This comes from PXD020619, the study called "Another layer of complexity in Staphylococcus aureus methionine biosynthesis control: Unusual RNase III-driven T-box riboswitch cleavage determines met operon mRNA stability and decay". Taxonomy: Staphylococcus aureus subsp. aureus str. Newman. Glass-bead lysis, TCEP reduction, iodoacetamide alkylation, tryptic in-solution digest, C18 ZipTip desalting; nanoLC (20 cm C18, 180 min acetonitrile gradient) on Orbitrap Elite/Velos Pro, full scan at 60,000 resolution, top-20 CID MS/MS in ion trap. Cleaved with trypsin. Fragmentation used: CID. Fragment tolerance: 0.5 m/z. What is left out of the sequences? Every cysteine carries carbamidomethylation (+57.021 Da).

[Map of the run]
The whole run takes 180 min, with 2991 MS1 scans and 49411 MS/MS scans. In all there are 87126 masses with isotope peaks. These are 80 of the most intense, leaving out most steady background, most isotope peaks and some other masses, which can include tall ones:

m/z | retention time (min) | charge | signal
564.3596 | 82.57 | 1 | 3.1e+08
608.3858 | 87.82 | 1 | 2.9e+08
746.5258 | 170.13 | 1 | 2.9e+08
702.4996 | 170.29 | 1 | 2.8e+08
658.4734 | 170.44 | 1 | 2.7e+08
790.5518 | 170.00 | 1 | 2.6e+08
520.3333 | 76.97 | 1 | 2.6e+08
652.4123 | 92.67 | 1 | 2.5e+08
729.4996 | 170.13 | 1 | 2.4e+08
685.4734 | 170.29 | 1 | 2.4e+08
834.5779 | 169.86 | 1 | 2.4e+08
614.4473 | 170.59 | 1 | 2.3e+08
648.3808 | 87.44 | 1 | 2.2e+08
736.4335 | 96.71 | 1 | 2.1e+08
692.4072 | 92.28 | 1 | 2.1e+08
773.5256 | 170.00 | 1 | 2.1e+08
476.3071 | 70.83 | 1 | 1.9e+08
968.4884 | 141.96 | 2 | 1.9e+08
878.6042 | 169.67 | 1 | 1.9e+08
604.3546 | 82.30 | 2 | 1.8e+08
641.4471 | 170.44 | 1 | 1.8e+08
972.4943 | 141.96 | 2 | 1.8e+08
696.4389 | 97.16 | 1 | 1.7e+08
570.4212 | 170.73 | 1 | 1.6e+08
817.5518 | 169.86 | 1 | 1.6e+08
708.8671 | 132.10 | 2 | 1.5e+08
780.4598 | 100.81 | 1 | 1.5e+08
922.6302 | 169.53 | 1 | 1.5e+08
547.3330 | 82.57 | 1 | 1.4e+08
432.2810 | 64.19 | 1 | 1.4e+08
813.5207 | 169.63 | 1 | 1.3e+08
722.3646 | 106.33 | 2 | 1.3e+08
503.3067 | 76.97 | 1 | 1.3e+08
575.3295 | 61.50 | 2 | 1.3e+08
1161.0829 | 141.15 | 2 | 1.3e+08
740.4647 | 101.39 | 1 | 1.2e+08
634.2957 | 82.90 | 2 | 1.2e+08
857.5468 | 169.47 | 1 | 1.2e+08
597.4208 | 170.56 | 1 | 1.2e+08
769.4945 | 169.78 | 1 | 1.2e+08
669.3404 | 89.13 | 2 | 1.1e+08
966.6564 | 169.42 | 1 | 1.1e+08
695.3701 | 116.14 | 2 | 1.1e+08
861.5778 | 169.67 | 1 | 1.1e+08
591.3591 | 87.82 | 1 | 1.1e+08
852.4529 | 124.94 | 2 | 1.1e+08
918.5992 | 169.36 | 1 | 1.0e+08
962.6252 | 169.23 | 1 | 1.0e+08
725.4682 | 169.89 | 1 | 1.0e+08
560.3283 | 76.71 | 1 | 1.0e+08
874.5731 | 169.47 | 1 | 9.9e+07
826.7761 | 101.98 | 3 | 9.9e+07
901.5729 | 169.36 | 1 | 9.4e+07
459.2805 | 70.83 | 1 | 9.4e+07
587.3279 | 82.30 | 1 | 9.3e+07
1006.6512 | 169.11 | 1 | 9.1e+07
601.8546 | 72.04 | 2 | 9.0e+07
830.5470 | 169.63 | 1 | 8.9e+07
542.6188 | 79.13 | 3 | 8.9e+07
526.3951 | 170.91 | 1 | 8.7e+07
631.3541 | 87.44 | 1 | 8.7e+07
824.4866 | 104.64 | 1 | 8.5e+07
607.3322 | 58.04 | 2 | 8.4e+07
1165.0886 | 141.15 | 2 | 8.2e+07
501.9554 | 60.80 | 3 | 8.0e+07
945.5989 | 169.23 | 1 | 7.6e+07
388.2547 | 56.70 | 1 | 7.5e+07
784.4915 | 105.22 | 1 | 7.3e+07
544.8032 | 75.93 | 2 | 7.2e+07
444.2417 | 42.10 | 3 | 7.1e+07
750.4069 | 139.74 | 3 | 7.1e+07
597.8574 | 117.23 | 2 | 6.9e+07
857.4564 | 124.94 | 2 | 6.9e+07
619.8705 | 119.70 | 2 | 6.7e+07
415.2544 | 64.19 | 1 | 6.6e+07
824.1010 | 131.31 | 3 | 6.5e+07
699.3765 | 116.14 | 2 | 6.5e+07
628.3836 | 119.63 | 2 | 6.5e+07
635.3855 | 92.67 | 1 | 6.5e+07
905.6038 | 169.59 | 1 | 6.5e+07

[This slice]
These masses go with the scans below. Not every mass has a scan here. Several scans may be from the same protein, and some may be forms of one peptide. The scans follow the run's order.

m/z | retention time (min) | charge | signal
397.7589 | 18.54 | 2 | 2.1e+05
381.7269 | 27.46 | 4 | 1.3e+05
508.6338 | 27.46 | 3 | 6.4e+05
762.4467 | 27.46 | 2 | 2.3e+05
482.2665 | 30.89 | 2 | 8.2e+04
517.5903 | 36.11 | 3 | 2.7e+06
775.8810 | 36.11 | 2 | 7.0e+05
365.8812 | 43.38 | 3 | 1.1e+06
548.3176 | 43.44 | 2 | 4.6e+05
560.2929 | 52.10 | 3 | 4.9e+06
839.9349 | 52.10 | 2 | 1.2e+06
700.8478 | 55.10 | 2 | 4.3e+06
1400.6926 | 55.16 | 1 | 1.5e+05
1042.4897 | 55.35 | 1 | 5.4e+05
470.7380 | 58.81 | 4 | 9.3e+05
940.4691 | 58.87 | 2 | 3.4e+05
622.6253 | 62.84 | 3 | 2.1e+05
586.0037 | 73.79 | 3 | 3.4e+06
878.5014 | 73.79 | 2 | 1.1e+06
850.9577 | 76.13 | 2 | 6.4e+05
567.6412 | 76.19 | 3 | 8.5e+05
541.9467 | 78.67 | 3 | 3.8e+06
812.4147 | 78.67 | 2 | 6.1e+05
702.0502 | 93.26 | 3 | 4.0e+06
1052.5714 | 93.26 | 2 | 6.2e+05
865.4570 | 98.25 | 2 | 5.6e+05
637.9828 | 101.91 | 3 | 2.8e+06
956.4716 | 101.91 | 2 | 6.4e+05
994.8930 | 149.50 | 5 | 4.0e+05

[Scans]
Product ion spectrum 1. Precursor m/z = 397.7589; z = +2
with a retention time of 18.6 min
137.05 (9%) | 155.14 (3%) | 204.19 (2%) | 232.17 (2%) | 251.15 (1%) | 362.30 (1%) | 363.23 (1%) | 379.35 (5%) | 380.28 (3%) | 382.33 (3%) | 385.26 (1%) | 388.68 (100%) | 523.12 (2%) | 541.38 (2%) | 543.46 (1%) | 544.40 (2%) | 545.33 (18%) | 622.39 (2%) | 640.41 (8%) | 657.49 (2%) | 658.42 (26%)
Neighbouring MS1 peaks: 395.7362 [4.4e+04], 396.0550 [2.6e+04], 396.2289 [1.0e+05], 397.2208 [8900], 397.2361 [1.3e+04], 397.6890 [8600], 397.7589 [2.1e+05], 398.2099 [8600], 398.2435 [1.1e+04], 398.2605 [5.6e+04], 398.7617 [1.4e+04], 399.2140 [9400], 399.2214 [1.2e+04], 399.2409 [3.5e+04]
Proposed sequence: K(+8.01)LYGAVK(+8.01) (0.99)
Protein: 5-methyltetrahydrofolate-homocysteine methyltransferase (metH, A0A0H3KAS5)
Explained peaks: y_1-H2O 137.05; y_1 155.14; b_2-H2O 232.17; y_4 382.33; a_3 385.26; parent-H2O 2+ 388.68; b_5 541.38; y_5 545.33; b_6-H2O 622.39; b_6 640.41; y_6 658.42

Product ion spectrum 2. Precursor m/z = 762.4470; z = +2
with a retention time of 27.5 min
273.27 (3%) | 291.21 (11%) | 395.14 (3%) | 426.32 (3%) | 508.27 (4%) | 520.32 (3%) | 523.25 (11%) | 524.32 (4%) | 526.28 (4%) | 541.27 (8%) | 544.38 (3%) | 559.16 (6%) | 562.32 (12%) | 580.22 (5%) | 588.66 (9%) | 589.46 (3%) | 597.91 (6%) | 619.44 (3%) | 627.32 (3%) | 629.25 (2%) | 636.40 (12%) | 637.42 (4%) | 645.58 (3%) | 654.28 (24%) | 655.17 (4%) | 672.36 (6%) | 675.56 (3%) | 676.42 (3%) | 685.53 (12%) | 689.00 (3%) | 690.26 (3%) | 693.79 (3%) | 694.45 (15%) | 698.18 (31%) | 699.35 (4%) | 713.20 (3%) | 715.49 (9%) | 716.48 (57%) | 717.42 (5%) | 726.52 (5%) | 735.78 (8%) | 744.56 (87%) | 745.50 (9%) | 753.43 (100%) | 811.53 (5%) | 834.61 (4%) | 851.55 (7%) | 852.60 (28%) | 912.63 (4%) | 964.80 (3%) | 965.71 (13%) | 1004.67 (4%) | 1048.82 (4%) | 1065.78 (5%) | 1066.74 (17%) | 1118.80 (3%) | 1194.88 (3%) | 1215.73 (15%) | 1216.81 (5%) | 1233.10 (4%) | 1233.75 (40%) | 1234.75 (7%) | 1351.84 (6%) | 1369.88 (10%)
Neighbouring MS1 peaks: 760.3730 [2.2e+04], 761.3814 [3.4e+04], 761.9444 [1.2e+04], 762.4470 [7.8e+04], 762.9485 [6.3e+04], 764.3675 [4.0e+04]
Proposed sequence: ESIQTLK(+8.01)PVNDK(+8.01)K(+8.01) (0.99)
Protein: 5-methyltetrahydrofolate-homocysteine methyltransferase (metH, A0A0H3KAS5)
Explained peaks: y_2-H2O 273.27; y_2 291.21; y_4 520.32; b_5-H2O 541.27; y_10 2+ 597.91; y_5 619.44; b_6-H2O or y_11 2+ 654.28; b_6 672.36; b_12 2+ 685.53; y_12 2+ 698.18; y_6 716.48; y_6 isotope 717.42; parent-H2O 2+ 753.43; y_7-H2O 834.61; y_7 852.60; y_8 965.71; b_9 1004.67; y_9 1066.74; b_10 1118.80; y_10 1194.88; b_11-H2O 1215.73; b_11 1233.75; b_11 isotope 1234.75; b_12-H2O 1351.84; b_12 1369.88

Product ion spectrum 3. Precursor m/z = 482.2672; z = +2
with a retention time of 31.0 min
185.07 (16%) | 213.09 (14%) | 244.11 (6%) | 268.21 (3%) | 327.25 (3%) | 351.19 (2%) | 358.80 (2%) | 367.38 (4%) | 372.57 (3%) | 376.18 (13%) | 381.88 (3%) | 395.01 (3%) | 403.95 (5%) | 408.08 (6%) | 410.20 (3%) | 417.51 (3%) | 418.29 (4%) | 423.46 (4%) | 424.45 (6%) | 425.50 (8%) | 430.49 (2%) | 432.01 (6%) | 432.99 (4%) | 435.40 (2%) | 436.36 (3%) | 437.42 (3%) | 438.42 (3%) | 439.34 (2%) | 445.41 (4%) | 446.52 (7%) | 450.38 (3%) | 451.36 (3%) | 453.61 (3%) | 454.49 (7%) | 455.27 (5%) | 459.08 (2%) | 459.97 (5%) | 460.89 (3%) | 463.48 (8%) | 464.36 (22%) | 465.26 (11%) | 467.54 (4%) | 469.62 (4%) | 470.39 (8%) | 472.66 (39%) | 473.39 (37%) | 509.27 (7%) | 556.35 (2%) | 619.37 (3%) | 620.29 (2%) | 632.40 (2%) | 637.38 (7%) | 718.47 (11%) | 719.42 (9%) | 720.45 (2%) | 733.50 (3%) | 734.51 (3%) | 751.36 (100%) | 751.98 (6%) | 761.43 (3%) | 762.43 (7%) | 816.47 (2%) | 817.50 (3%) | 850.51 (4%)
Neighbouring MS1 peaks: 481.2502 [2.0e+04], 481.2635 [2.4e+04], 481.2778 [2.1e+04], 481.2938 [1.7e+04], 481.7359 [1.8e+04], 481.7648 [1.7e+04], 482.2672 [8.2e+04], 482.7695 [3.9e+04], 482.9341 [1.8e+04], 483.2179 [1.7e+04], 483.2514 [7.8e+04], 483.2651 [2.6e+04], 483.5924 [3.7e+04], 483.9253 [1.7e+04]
Proposed sequence: LVNQTGGFK (0.99)
Protein: 3-hydroxy-3-methylglutaryl coenzyme A reductase (mvaA, A0A0H3KAM7)
Explained peaks: a_2 185.07; b_2 213.09; b_3 327.25; y_3 351.19; y_7 2+ 376.18; b_4 455.27; parent-H2O 2+ 473.39; y_5 509.27; b_5 556.35; y_6-H2O 619.37; y_6 637.38; y_7 751.36; b_8 817.50; y_8 850.51

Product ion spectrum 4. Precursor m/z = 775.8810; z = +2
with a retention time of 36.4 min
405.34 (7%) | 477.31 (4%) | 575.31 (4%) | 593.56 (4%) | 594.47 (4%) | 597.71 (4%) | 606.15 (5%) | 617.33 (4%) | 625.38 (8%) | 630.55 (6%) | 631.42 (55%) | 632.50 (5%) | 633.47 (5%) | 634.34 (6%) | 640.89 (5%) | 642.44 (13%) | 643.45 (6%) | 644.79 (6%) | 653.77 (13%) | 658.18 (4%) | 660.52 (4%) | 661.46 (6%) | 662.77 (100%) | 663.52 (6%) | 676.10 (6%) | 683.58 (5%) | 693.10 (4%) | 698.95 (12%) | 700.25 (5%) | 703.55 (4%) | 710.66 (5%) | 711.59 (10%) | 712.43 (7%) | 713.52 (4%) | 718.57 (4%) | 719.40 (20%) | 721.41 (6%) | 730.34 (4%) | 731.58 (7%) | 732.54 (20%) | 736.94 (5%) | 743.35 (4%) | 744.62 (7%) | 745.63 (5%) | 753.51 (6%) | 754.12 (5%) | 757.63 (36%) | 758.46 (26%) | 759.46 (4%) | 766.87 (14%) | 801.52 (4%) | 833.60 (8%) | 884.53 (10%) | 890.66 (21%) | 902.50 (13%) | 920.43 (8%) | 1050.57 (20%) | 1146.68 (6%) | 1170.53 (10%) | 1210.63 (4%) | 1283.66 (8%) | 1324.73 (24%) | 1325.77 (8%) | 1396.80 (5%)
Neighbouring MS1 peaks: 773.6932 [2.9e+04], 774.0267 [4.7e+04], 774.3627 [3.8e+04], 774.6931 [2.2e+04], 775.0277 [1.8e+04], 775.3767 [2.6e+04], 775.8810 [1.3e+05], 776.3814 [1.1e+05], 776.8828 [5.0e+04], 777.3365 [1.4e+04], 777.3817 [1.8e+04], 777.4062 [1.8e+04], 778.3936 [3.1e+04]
Proposed sequence: LIGGCCGTTPEHIK(+8.01) (0.99)
Protein: 5-methyltetrahydrofolate-homocysteine methyltransferase (metH, A0A0H3KAS5)
Explained peaks: y_3 405.34; y_11-H2O 2+ 625.38; y_5 631.42; y_5 isotope 632.50; y_11 2+ 634.34; b_12 2+ 642.44; b_6 661.46; y_12 2+ 662.77; b_13 2+ 698.95; y_13 2+ 719.40; y_6 732.54; parent-H2O 2+ 766.87; b_8-H2O 801.52; y_7 833.60; y_8 890.66; b_9-H2O 902.50; b_9 920.43; y_9 1050.57; b_11 1146.68; y_10 1210.63; b_12 1283.66; y_12 1324.73; y_12 isotope 1325.77; b_13 1396.80

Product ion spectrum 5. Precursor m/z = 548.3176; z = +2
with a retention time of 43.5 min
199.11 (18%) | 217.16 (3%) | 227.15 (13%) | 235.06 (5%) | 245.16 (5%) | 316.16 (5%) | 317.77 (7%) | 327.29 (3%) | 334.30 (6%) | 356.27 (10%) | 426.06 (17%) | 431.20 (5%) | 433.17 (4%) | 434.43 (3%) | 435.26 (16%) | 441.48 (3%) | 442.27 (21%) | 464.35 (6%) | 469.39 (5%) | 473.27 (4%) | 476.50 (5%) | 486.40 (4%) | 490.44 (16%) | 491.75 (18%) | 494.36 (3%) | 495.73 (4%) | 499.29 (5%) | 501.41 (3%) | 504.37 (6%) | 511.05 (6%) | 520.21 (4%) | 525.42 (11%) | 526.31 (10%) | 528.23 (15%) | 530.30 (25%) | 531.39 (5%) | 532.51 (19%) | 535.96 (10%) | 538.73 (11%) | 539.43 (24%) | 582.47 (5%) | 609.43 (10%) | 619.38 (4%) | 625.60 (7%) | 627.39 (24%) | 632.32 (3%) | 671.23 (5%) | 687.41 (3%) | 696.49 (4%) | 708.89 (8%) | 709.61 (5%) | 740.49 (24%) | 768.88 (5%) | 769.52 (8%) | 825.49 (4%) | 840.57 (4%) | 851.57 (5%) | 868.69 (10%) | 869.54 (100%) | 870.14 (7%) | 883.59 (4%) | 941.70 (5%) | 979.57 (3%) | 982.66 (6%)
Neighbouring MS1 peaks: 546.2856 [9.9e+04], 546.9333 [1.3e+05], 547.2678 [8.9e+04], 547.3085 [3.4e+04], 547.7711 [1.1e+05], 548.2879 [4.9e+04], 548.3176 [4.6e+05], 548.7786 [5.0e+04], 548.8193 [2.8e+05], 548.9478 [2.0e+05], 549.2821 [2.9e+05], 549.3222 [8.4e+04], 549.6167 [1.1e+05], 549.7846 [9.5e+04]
Proposed sequence: IIEIYHATK(+8.01) (0.99)
Protein: 5-methyltetrahydrofolate-homocysteine methyltransferase (metH, A0A0H3KAS5)
Explained peaks: a_2 199.11; b_2 227.15; y_3 327.29; b_3 356.27; y_7 2+ 435.26; y_4 464.35; b_4 469.39; y_8 2+ 491.75; parent-H2O 2+ 539.43; y_5-H2O 609.43; y_5 627.39; y_6 740.49; b_6 769.52; b_7 840.57; y_7-H2O 851.57; y_7 869.54; b_8 941.70; y_8 982.66

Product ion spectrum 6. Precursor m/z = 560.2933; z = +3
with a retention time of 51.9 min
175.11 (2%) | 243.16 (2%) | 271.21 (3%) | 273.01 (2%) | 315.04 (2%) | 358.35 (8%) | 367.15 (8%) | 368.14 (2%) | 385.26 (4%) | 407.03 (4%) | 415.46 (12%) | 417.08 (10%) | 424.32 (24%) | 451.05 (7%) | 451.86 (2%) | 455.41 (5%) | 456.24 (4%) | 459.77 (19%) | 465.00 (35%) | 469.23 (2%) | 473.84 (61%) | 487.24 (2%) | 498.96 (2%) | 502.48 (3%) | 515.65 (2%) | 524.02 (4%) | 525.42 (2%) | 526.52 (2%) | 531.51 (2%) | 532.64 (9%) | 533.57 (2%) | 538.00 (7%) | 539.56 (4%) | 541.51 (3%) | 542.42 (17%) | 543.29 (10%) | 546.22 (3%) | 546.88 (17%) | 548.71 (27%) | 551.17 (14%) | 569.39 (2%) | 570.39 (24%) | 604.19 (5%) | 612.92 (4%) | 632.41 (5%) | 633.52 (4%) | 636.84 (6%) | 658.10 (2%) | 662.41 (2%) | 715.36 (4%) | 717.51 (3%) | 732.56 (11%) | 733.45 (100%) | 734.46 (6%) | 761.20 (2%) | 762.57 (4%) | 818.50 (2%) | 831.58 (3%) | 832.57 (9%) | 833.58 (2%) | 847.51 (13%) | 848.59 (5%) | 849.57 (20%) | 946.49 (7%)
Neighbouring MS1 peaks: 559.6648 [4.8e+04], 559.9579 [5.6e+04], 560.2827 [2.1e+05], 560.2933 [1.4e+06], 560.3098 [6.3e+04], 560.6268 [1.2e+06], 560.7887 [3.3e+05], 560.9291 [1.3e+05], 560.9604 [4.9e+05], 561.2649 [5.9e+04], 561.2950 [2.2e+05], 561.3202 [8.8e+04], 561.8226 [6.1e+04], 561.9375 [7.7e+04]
Proposed sequence: VGHLPGATNVYDVNSK(+8.01) (0.99)
Protein: 5-methyltetrahydrofolate-homocysteine methyltransferase (metH, A0A0H3KAS5)
Explained peaks: b_8 2+ or y_6 2+ 367.15; b_9-H2O 2+ 415.46; y_7 2+ 417.08; b_9 2+ 424.32; y_4 455.41; b_10-H2O 2+ or y_8-H2O 2+ 465.00; y_8 2+ or b_10 2+ 473.84; y_5 570.39; b_12 2+ 612.92; b_7 632.41; y_12 2+ 636.84; b_13 2+ 662.41; y_6 733.45; y_6 isotope 734.46; y_7 832.57; y_7 isotope 833.58; b_9 847.51; b_9 isotope 848.59

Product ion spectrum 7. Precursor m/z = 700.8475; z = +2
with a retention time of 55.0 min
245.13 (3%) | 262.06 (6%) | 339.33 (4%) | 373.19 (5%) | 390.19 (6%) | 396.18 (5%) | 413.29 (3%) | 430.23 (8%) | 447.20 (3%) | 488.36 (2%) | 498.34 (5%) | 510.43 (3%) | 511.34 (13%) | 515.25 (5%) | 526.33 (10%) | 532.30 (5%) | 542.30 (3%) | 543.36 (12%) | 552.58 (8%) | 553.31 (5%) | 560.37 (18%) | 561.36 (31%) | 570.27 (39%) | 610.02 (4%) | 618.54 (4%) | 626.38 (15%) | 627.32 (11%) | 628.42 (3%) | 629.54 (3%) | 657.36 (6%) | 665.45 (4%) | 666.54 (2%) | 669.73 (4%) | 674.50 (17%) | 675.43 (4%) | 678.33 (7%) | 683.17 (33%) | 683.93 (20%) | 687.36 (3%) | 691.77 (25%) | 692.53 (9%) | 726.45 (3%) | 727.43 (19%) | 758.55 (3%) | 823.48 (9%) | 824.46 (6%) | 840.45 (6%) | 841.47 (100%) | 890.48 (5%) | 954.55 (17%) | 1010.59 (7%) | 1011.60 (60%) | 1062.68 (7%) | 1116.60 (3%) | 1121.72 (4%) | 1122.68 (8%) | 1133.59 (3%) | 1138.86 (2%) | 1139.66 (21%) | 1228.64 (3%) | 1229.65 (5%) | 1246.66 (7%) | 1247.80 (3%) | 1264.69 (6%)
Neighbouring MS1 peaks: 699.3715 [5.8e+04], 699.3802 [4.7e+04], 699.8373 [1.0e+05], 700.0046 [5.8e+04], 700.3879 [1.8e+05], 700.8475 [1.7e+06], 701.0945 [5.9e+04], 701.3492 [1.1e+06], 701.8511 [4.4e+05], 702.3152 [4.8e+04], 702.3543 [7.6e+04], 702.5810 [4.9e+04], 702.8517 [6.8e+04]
Proposed sequence: FNQGINTDGDALK(+8.01) (0.99)
Protein: 5-methyltetrahydrofolate-homocysteine methyltransferase (metH, A0A0H3KAS5)
Explained peaks: b_2-NH3 245.13; b_2 262.06; y_3 339.33; b_3-NH3 373.19; b_3 390.19; b_4-NH3 430.23; b_4 447.20; y_5 511.34; a_5 532.30; b_5-H2O 542.30; b_5-NH3 543.36; b_5 560.37; y_11-H2O 2+ 561.36; y_11 2+ 570.27; y_6 626.38; b_6-NH3 657.36; b_6 674.50; b_6 isotope 675.43; parent-H2O 2+ 691.77; y_7 727.43; y_8-H2O 823.48; y_8 841.47; b_8 890.48; y_9 954.55; y_10 1011.60; b_11-NH3 1116.60; y_11-H2O 1121.72; y_11-NH3 1122.68; b_11 1133.59; y_11 1139.66; b_12-H2O 1228.64; b_12-NH3 1229.65; b_12 1246.66; b_12 isotope 1247.80

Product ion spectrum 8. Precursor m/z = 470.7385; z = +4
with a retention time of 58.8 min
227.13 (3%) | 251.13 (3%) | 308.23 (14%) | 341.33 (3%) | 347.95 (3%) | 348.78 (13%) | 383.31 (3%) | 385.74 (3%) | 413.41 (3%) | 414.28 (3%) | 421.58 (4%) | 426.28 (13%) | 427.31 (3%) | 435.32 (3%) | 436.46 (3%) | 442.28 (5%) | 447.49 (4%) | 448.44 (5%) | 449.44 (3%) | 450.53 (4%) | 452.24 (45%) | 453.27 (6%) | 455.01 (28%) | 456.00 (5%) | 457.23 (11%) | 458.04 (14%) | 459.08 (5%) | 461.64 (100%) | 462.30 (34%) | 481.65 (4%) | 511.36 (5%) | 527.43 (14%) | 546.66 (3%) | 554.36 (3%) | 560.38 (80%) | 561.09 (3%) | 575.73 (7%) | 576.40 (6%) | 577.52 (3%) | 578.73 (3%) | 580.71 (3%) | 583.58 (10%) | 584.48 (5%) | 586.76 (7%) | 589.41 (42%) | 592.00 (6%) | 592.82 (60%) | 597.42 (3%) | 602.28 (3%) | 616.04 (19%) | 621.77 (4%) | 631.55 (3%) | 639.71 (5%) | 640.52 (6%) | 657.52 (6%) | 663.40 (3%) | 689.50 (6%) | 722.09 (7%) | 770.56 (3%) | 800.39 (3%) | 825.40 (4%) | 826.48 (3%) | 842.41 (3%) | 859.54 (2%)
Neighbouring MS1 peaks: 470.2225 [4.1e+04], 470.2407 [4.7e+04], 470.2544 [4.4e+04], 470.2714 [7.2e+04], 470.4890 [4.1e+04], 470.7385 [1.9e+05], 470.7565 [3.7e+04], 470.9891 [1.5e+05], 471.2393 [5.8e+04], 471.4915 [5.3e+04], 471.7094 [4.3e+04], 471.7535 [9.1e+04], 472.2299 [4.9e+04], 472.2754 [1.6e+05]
Proposed sequence: NSVHYEEVPEVEFK(+8.01)R(+10.01) (0.99)
Protein: Uncharacterized protein (NWMN_0115, A0A0H3K6D1)
Explained peaks: y_7 3+ 308.23; y_5 2+ 348.78; y_7 2+ 461.64; y_12 3+ 527.43; y_13 3+ 560.38; y_14 3+ 589.41; b_10 2+ 592.82; y_4 597.42; y_6 825.40; y_6 isotope 826.48

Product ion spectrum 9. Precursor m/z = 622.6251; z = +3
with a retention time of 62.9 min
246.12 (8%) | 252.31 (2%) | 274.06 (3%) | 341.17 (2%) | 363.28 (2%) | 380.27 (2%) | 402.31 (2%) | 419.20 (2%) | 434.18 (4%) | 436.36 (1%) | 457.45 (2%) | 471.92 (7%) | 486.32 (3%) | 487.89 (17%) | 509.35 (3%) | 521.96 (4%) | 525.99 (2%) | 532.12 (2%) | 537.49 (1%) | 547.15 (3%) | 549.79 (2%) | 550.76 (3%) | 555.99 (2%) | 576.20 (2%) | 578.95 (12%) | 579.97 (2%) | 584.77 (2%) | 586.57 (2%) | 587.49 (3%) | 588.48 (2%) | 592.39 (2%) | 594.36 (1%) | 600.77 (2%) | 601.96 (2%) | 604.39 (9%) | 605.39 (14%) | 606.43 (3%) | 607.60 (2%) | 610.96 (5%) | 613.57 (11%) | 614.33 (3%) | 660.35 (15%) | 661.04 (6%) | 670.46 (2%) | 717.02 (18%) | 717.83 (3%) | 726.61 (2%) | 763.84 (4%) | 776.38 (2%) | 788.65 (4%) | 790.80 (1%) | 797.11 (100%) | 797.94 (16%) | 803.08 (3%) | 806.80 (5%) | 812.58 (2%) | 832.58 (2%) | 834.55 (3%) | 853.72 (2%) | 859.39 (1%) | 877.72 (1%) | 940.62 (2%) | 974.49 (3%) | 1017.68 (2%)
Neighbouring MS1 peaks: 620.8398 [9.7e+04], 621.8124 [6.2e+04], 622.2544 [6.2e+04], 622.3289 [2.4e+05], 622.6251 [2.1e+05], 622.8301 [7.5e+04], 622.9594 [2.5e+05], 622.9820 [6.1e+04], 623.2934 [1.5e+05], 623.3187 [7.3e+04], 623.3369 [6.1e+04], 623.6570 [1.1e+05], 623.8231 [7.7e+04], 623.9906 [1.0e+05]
Proposed sequence: CICLYNAPDEEAVRR (0.99)
Protein: Uncharacterized protein (NWMN_0115, A0A0H3K6D1)
Explained peaks: a_2 246.12; b_2 274.06; b_3 434.18; y_8 2+ 486.32; b_8-H2O 2+ 487.89; y_9 2+ 521.96; b_4 547.15; y_10 2+ 578.95; y_11 2+ 660.35; y_12 2+ 717.02; y_13 2+ 797.11; b_8-H2O 974.49

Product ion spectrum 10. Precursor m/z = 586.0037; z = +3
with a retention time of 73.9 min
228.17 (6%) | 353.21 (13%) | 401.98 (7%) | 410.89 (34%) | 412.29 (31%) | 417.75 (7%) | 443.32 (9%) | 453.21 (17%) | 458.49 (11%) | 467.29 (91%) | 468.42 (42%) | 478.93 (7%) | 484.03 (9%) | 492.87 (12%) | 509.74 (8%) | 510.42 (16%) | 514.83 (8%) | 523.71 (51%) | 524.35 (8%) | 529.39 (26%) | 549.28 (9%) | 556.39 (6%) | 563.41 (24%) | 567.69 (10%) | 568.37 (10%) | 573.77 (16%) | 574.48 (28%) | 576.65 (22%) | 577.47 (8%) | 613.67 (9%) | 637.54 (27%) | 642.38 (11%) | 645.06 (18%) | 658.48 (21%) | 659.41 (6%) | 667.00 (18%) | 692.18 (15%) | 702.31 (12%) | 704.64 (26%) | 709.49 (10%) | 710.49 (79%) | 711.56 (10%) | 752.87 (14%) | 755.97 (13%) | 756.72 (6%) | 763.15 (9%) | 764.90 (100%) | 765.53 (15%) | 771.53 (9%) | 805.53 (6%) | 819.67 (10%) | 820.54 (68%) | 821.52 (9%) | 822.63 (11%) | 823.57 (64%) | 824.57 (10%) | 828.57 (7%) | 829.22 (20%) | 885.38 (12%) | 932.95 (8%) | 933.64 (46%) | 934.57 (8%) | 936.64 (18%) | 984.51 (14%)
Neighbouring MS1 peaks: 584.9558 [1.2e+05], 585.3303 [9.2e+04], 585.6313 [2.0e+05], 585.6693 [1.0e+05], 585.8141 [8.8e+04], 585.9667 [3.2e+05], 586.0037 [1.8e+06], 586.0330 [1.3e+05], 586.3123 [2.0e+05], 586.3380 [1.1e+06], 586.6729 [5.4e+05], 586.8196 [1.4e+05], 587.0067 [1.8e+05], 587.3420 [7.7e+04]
Proposed sequence: VQER(+10.01)PTVIIELDTPK(+8.01) (0.99)
Protein: 5-methyltetrahydrofolate-homocysteine methyltransferase (metH, A0A0H3KAS5)
Explained peaks: b_2 228.17; y_3 353.21; b_7-H2O 2+ 401.98; b_7 2+ 410.89; y_7 2+ 412.29; b_8-H2O 2+ 458.49; b_8 2+ 467.29; b_9-H2O 2+ 514.83; b_9 2+ 523.71; y_5-H2O 563.41; b_11 2+ 645.06; y_6 710.49; y_6 isotope 711.56; y_13 2+ 764.90; y_7-H2O 805.53; b_7 820.54; b_7 isotope 821.52; y_7 823.57; y_7 isotope 824.57; y_14 2+ 829.22; b_8 933.64; b_8 isotope 934.57; y_8 936.64

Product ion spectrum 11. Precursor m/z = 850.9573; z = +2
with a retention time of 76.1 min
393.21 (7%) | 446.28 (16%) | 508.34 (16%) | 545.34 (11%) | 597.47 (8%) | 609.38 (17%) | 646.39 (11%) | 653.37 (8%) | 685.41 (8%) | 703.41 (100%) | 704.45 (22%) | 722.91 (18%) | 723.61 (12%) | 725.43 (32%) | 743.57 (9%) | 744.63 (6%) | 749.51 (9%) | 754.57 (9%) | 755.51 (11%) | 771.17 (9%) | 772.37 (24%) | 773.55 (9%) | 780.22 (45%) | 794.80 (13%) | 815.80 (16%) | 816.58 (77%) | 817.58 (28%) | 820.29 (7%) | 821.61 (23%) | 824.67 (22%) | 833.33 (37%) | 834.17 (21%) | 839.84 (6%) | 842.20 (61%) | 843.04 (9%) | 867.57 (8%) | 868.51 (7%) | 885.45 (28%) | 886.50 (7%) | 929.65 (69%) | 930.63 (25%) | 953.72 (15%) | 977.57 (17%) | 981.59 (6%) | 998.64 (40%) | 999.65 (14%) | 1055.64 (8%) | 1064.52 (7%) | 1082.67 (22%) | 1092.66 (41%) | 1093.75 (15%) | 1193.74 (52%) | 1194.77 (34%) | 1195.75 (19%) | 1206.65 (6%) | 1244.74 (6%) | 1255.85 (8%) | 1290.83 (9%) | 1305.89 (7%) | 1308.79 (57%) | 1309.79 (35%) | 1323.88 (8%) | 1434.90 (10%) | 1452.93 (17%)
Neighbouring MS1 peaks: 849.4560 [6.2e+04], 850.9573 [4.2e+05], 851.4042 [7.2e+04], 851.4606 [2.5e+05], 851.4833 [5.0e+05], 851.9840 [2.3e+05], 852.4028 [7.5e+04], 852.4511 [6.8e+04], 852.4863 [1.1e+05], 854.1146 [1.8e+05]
Proposed sequence: AANK(+8.01)DTYILGTVGGFR(+10.01) (0.99)
Protein: 5-methyltetrahydrofolate-homocysteine methyltransferase (metH, A0A0H3KAS5)
Explained peaks: b_4 393.21; y_4 446.28; b_5 508.34; y_5 545.34; y_11 2+ 597.47; b_6 609.38; y_6 646.39; y_7-H2O or b_14 2+ 685.41; y_7 703.41; y_7 isotope 704.45; y_13 2+ 722.91; b_7-H2O 754.57; b_7-NH3 755.51; y_14-H2O 2+ 771.17; b_7 772.37; b_7 isotope 773.55; y_14 2+ 780.22; y_15 2+ 815.80; y_8 816.58; y_8 isotope 817.58; parent-H2O 2+ 842.20; b_8-H2O 867.57; b_8 885.45; b_8 isotope 886.50; y_9 929.65; y_9 isotope 930.63; b_9-NH3 981.59; b_9 998.64; b_9 isotope 999.65; b_10 1055.64; y_10 1092.66; y_10 isotope 1093.75; y_11 1193.74; y_11 isotope 1194.77; b_12 1255.85; y_12-H2O 1290.83; y_12 1308.79; y_12 isotope 1309.79

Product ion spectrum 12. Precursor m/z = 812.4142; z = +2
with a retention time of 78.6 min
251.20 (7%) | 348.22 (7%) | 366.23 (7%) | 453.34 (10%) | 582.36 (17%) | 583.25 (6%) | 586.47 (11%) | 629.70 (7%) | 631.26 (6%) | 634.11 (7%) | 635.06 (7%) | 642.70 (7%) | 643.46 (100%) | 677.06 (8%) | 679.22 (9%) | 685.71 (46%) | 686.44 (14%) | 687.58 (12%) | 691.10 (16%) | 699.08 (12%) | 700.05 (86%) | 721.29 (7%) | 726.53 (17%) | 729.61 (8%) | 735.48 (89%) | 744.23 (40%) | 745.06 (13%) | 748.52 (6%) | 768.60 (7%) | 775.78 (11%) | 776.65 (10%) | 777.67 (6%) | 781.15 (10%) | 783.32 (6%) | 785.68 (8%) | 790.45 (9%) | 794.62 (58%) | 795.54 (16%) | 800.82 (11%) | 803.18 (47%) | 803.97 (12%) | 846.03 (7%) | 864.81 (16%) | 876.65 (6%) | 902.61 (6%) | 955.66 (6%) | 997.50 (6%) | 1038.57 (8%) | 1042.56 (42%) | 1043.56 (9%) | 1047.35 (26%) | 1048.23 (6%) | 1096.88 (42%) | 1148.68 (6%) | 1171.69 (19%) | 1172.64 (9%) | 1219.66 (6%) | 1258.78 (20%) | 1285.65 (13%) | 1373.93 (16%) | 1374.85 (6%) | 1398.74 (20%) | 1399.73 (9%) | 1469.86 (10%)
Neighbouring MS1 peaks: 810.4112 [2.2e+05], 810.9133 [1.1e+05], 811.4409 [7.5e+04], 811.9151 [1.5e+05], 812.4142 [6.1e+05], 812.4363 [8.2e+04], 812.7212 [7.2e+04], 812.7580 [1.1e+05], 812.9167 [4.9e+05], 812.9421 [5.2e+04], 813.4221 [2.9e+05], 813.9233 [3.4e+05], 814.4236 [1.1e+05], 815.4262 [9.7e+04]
Proposed sequence: HLDTDR(+10.01)FFENIAK(+8.01) (0.99)
Protein: 5-methyltetrahydrofolate-homocysteine methyltransferase (metH, A0A0H3KAS5)
Explained peaks: b_2 251.20; b_3-H2O 348.22; b_3 366.23; y_4 453.34; b_5 or y_5 582.36; b_9 2+ 586.47; b_10 2+ 643.46; b_11 2+ 700.05; y_6 729.61; b_12 2+ 735.48; y_12 2+ 744.23; b_6 748.52; parent-H2O 2+ 803.18; y_7 876.65; y_8 or b_8 1042.56; b_9 1171.69; b_9 isotope 1172.64; y_10 1258.78; b_10 1285.65; y_11 1373.93; y_11 isotope 1374.85; b_11 1398.74; b_11 isotope 1399.73; b_12 1469.86

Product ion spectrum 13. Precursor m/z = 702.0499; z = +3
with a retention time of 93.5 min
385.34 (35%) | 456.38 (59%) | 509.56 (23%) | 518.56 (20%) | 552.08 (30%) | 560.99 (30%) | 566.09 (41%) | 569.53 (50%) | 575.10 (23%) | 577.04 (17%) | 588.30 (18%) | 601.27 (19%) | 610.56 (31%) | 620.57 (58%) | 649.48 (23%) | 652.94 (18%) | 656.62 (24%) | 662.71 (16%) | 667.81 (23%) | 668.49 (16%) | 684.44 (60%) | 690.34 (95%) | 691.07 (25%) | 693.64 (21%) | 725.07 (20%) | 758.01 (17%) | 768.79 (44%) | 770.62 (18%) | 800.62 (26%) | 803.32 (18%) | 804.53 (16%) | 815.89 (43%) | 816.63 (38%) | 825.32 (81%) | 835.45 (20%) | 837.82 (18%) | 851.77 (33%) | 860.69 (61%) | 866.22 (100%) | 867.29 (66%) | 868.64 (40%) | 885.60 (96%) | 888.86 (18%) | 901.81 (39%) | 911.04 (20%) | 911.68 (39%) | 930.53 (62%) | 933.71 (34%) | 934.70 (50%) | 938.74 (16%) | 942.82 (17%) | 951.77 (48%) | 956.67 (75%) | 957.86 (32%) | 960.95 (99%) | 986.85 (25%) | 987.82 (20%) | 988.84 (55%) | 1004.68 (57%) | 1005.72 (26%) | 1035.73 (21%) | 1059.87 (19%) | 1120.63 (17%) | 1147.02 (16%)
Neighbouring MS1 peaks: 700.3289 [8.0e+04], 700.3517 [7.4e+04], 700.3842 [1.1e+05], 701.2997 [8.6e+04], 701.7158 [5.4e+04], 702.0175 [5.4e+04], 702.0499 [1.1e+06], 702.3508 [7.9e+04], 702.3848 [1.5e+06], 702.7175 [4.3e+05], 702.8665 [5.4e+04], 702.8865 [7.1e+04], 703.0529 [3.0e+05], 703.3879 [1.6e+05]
Proposed sequence: LDK(+8.01)ANVDAVTLADNSLATVR(+10.01) (0.99)
Protein: 5-methyltetrahydrofolate-homocysteine methyltransferase (metH, A0A0H3KAS5)
Explained peaks: y_3 385.34; y_4 456.38; b_10-H2O 2+ 509.56; b_10 2+ 518.56; y_5 569.53; b_11 2+ 575.10; y_11-H2O 2+ 577.04; b_12 2+ 610.56; b_6 649.48; y_6 656.62; b_14 2+ 725.07; b_15 2+ 768.79; y_7 770.62; b_16 2+ 825.32; b_17 2+ 860.69; y_8 885.60; b_18 2+ 911.04; b_9 934.70; y_18 2+ 938.74; y_9 956.67; y_9 isotope 957.86; b_19 2+ 960.95; b_10 1035.73

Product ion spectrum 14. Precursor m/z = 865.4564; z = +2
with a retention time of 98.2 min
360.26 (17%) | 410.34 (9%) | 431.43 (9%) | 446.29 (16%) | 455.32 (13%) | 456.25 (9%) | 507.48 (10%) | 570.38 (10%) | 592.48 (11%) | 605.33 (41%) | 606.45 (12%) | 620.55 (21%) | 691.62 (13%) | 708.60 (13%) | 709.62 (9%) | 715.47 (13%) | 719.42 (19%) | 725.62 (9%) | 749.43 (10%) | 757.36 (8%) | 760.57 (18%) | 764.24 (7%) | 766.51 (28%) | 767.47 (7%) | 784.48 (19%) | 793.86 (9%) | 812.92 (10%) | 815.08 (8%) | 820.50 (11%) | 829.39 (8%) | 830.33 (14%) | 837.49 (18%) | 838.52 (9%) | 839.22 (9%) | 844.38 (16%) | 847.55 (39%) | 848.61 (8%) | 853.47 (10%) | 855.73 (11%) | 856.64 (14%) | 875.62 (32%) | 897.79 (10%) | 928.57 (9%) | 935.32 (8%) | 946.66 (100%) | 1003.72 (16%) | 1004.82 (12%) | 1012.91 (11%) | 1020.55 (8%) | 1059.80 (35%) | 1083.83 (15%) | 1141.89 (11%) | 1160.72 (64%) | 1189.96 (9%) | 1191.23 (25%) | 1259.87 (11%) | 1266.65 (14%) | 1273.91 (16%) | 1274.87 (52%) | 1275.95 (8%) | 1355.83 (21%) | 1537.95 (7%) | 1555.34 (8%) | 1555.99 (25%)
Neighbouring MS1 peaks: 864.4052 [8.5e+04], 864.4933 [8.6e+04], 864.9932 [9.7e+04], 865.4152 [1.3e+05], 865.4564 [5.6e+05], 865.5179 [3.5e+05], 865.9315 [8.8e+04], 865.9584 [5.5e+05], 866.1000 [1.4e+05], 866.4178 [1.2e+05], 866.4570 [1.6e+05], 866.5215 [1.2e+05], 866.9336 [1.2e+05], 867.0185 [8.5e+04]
Proposed sequence: ANVDAVTLADNSLATVR (0.99)
Protein: 5-methyltetrahydrofolate-homocysteine methyltransferase (metH, A0A0H3KAS5)
Explained peaks: y_4 446.29; b_6 570.38; y_7 760.57; y_15-H2O 2+ 764.24; b_8-H2O 766.51; b_8 784.48; y_16 2+ 830.33; b_9-H2O 837.49; b_9 855.73; parent-H2O 2+ 856.64; y_8 875.62; y_9-H2O 928.57; y_9 946.66; y_10 1059.80; y_11 1160.72; y_12 1259.87; b_14 1355.83; b_16-H2O 1537.95; b_16 1555.99

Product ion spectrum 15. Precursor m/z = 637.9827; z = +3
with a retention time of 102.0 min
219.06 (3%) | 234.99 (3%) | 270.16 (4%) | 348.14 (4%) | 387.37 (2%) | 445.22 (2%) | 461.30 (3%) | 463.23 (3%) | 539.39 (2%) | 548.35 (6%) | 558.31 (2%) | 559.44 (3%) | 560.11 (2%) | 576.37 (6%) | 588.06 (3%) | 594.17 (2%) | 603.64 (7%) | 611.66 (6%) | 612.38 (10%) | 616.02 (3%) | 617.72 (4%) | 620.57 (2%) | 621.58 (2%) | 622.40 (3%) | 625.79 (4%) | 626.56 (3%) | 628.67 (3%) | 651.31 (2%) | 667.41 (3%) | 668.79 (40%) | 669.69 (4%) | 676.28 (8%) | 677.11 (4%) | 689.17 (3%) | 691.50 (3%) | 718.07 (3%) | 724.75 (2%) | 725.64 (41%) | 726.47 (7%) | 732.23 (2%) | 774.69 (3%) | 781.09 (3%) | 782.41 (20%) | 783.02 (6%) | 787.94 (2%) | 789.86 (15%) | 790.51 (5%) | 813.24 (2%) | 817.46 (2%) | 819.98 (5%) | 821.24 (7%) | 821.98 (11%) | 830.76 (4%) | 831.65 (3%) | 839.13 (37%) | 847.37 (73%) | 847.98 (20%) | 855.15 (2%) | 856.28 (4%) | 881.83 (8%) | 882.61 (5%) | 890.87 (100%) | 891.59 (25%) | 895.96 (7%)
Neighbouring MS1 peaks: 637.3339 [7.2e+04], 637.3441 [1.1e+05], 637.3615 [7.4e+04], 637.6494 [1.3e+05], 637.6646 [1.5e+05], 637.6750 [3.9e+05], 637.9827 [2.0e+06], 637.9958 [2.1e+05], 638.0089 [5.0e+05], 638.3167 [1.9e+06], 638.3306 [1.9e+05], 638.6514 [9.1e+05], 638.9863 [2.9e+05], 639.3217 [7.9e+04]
Proposed sequence: MSDEILQQFEAVK(+8.01)DDK(+8.01) (0.99)
Protein: 5-methyltetrahydrofolate-homocysteine methyltransferase (metH, A0A0H3KAS5)
Explained peaks: b_2 219.06; y_2 270.16; b_4 463.23; b_5 576.37; y_10 2+ 612.38; y_11 2+ 668.79; b_6 689.17; y_6 691.50; y_12 2+ 725.64; y_13 2+ 789.86; b_7 817.46; b_14 2+ 821.98; y_14 2+ 847.37; y_15 2+ 890.87

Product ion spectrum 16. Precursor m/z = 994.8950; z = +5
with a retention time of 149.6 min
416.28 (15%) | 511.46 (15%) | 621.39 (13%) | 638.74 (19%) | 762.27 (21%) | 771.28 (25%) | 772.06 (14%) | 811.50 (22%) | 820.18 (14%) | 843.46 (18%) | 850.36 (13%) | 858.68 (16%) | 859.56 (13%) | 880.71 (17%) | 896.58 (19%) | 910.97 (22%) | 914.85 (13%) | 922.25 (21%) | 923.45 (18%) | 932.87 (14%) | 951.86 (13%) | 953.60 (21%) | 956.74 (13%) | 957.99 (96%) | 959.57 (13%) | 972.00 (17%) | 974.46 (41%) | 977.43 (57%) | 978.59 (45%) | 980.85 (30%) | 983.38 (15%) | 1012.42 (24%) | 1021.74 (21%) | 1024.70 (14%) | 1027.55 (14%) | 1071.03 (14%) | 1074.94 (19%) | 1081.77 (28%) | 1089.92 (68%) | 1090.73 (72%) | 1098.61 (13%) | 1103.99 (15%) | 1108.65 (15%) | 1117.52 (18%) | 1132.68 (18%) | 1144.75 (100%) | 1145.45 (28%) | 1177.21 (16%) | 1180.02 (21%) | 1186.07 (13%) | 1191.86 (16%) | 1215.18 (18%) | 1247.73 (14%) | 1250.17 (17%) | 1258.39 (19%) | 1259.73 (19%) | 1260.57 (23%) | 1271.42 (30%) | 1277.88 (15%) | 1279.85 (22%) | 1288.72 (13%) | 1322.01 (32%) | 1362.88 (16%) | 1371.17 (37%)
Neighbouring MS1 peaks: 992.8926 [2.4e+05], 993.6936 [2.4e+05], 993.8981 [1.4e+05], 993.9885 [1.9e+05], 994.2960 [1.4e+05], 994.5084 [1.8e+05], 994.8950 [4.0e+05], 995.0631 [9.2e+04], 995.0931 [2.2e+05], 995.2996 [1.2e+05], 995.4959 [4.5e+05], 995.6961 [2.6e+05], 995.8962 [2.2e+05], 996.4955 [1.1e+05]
Proposed sequence: IPYIEWEEDGLLTIQDNPYIDYQDVLNWIIK(+8.01)M(+15.99)NEHYVVEK(+8.01) (0.55)
Protein: Terminase large subunit (FP476_14325, A0A517JRI9), if the peptide is right
Explained peaks: y_15 2+ 974.46; y_17 2+ 1081.77; b_21 2+ 1259.73

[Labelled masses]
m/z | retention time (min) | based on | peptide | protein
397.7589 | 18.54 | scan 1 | K(+8.01)LYGAVK(+8.01) | metH
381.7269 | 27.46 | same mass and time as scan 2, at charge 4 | ESIQTLK(+8.01)PVNDK(+8.01)K(+8.01) | metH
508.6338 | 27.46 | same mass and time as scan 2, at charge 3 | ESIQTLK(+8.01)PVNDK(+8.01)K(+8.01) | metH
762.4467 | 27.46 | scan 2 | ESIQTLK(+8.01)PVNDK(+8.01)K(+8.01) | metH
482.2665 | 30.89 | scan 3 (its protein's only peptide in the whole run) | LVNQTGGFK | mvaA (rests on one peptide)
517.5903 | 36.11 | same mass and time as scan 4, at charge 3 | LIGGCCGTTPEHIK(+8.01) | metH
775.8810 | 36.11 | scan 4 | LIGGCCGTTPEHIK(+8.01) | metH
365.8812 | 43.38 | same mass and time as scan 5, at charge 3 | IIEIYHATK(+8.01) | metH
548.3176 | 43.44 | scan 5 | IIEIYHATK(+8.01) | metH
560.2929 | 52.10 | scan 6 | VGHLPGATNVYDVNSK(+8.01) | metH
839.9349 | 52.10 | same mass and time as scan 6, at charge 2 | VGHLPGATNVYDVNSK(+8.01) | metH
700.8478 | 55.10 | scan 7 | FNQGINTDGDALK(+8.01) | metH
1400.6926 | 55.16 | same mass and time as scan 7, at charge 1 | FNQGINTDGDALK(+8.01) | metH
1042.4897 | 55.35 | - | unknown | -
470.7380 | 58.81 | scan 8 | NSVHYEEVPEVEFK(+8.01)R(+10.01) | Uncharacterized protein (A0A0H3K6D1)
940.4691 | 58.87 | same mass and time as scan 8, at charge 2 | NSVHYEEVPEVEFK(+8.01)R(+10.01) | Uncharacterized protein (A0A0H3K6D1)
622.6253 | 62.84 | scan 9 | CICLYNAPDEEAVRR | Uncharacterized protein (A0A0H3K6D1)
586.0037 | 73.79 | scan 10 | VQER(+10.01)PTVIIELDTPK(+8.01) | metH
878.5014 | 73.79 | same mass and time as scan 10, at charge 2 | VQER(+10.01)PTVIIELDTPK(+8.01) | metH
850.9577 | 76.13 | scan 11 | AANK(+8.01)DTYILGTVGGFR(+10.01) | metH
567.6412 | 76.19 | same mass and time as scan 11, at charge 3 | AANK(+8.01)DTYILGTVGGFR(+10.01) | metH
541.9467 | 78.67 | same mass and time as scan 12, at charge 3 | HLDTDR(+10.01)FFENIAK(+8.01) | metH
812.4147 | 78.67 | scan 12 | HLDTDR(+10.01)FFENIAK(+8.01) | metH
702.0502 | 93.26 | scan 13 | LDK(+8.01)ANVDAVTLADNSLATVR(+10.01) | metH
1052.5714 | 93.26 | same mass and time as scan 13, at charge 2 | LDK(+8.01)ANVDAVTLADNSLATVR(+10.01) | metH
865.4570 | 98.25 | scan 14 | ANVDAVTLADNSLATVR | metH
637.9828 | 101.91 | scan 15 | MSDEILQQFEAVK(+8.01)DDK(+8.01) | metH
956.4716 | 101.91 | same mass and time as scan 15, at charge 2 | MSDEILQQFEAVK(+8.01)DDK(+8.01) | metH
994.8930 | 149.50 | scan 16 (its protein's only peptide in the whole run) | IPYIEWEEDGLLTIQDNPYIDYQDVLNWIIK(+8.01)M(+15.99)NEHYVVEK(+8.01) (uncertain) | Terminase large subunit (A0A517JRI9), if the peptide is right (rests on one peptide)

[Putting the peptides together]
- Scans 1, 2, 4, 5, 6, 7, 10, 11, 12, 13, 14 and 15: 12 peptides of 5-methyltetrahydrofolate-homocysteine methyltransferase (metH, A0A0H3KAS5). These scans cover residues 93-108, 263-276, 280-292, 317-364, 421-436, 445-457, 474-480, 504-512 and 543-558 of its 613 residues.
- Scans 8 and 9: 2 peptides of Uncharacterized protein (NWMN_0115, A0A0H3K6D1). These scans cover residues 117-131 and 141-155 of its 170 residues.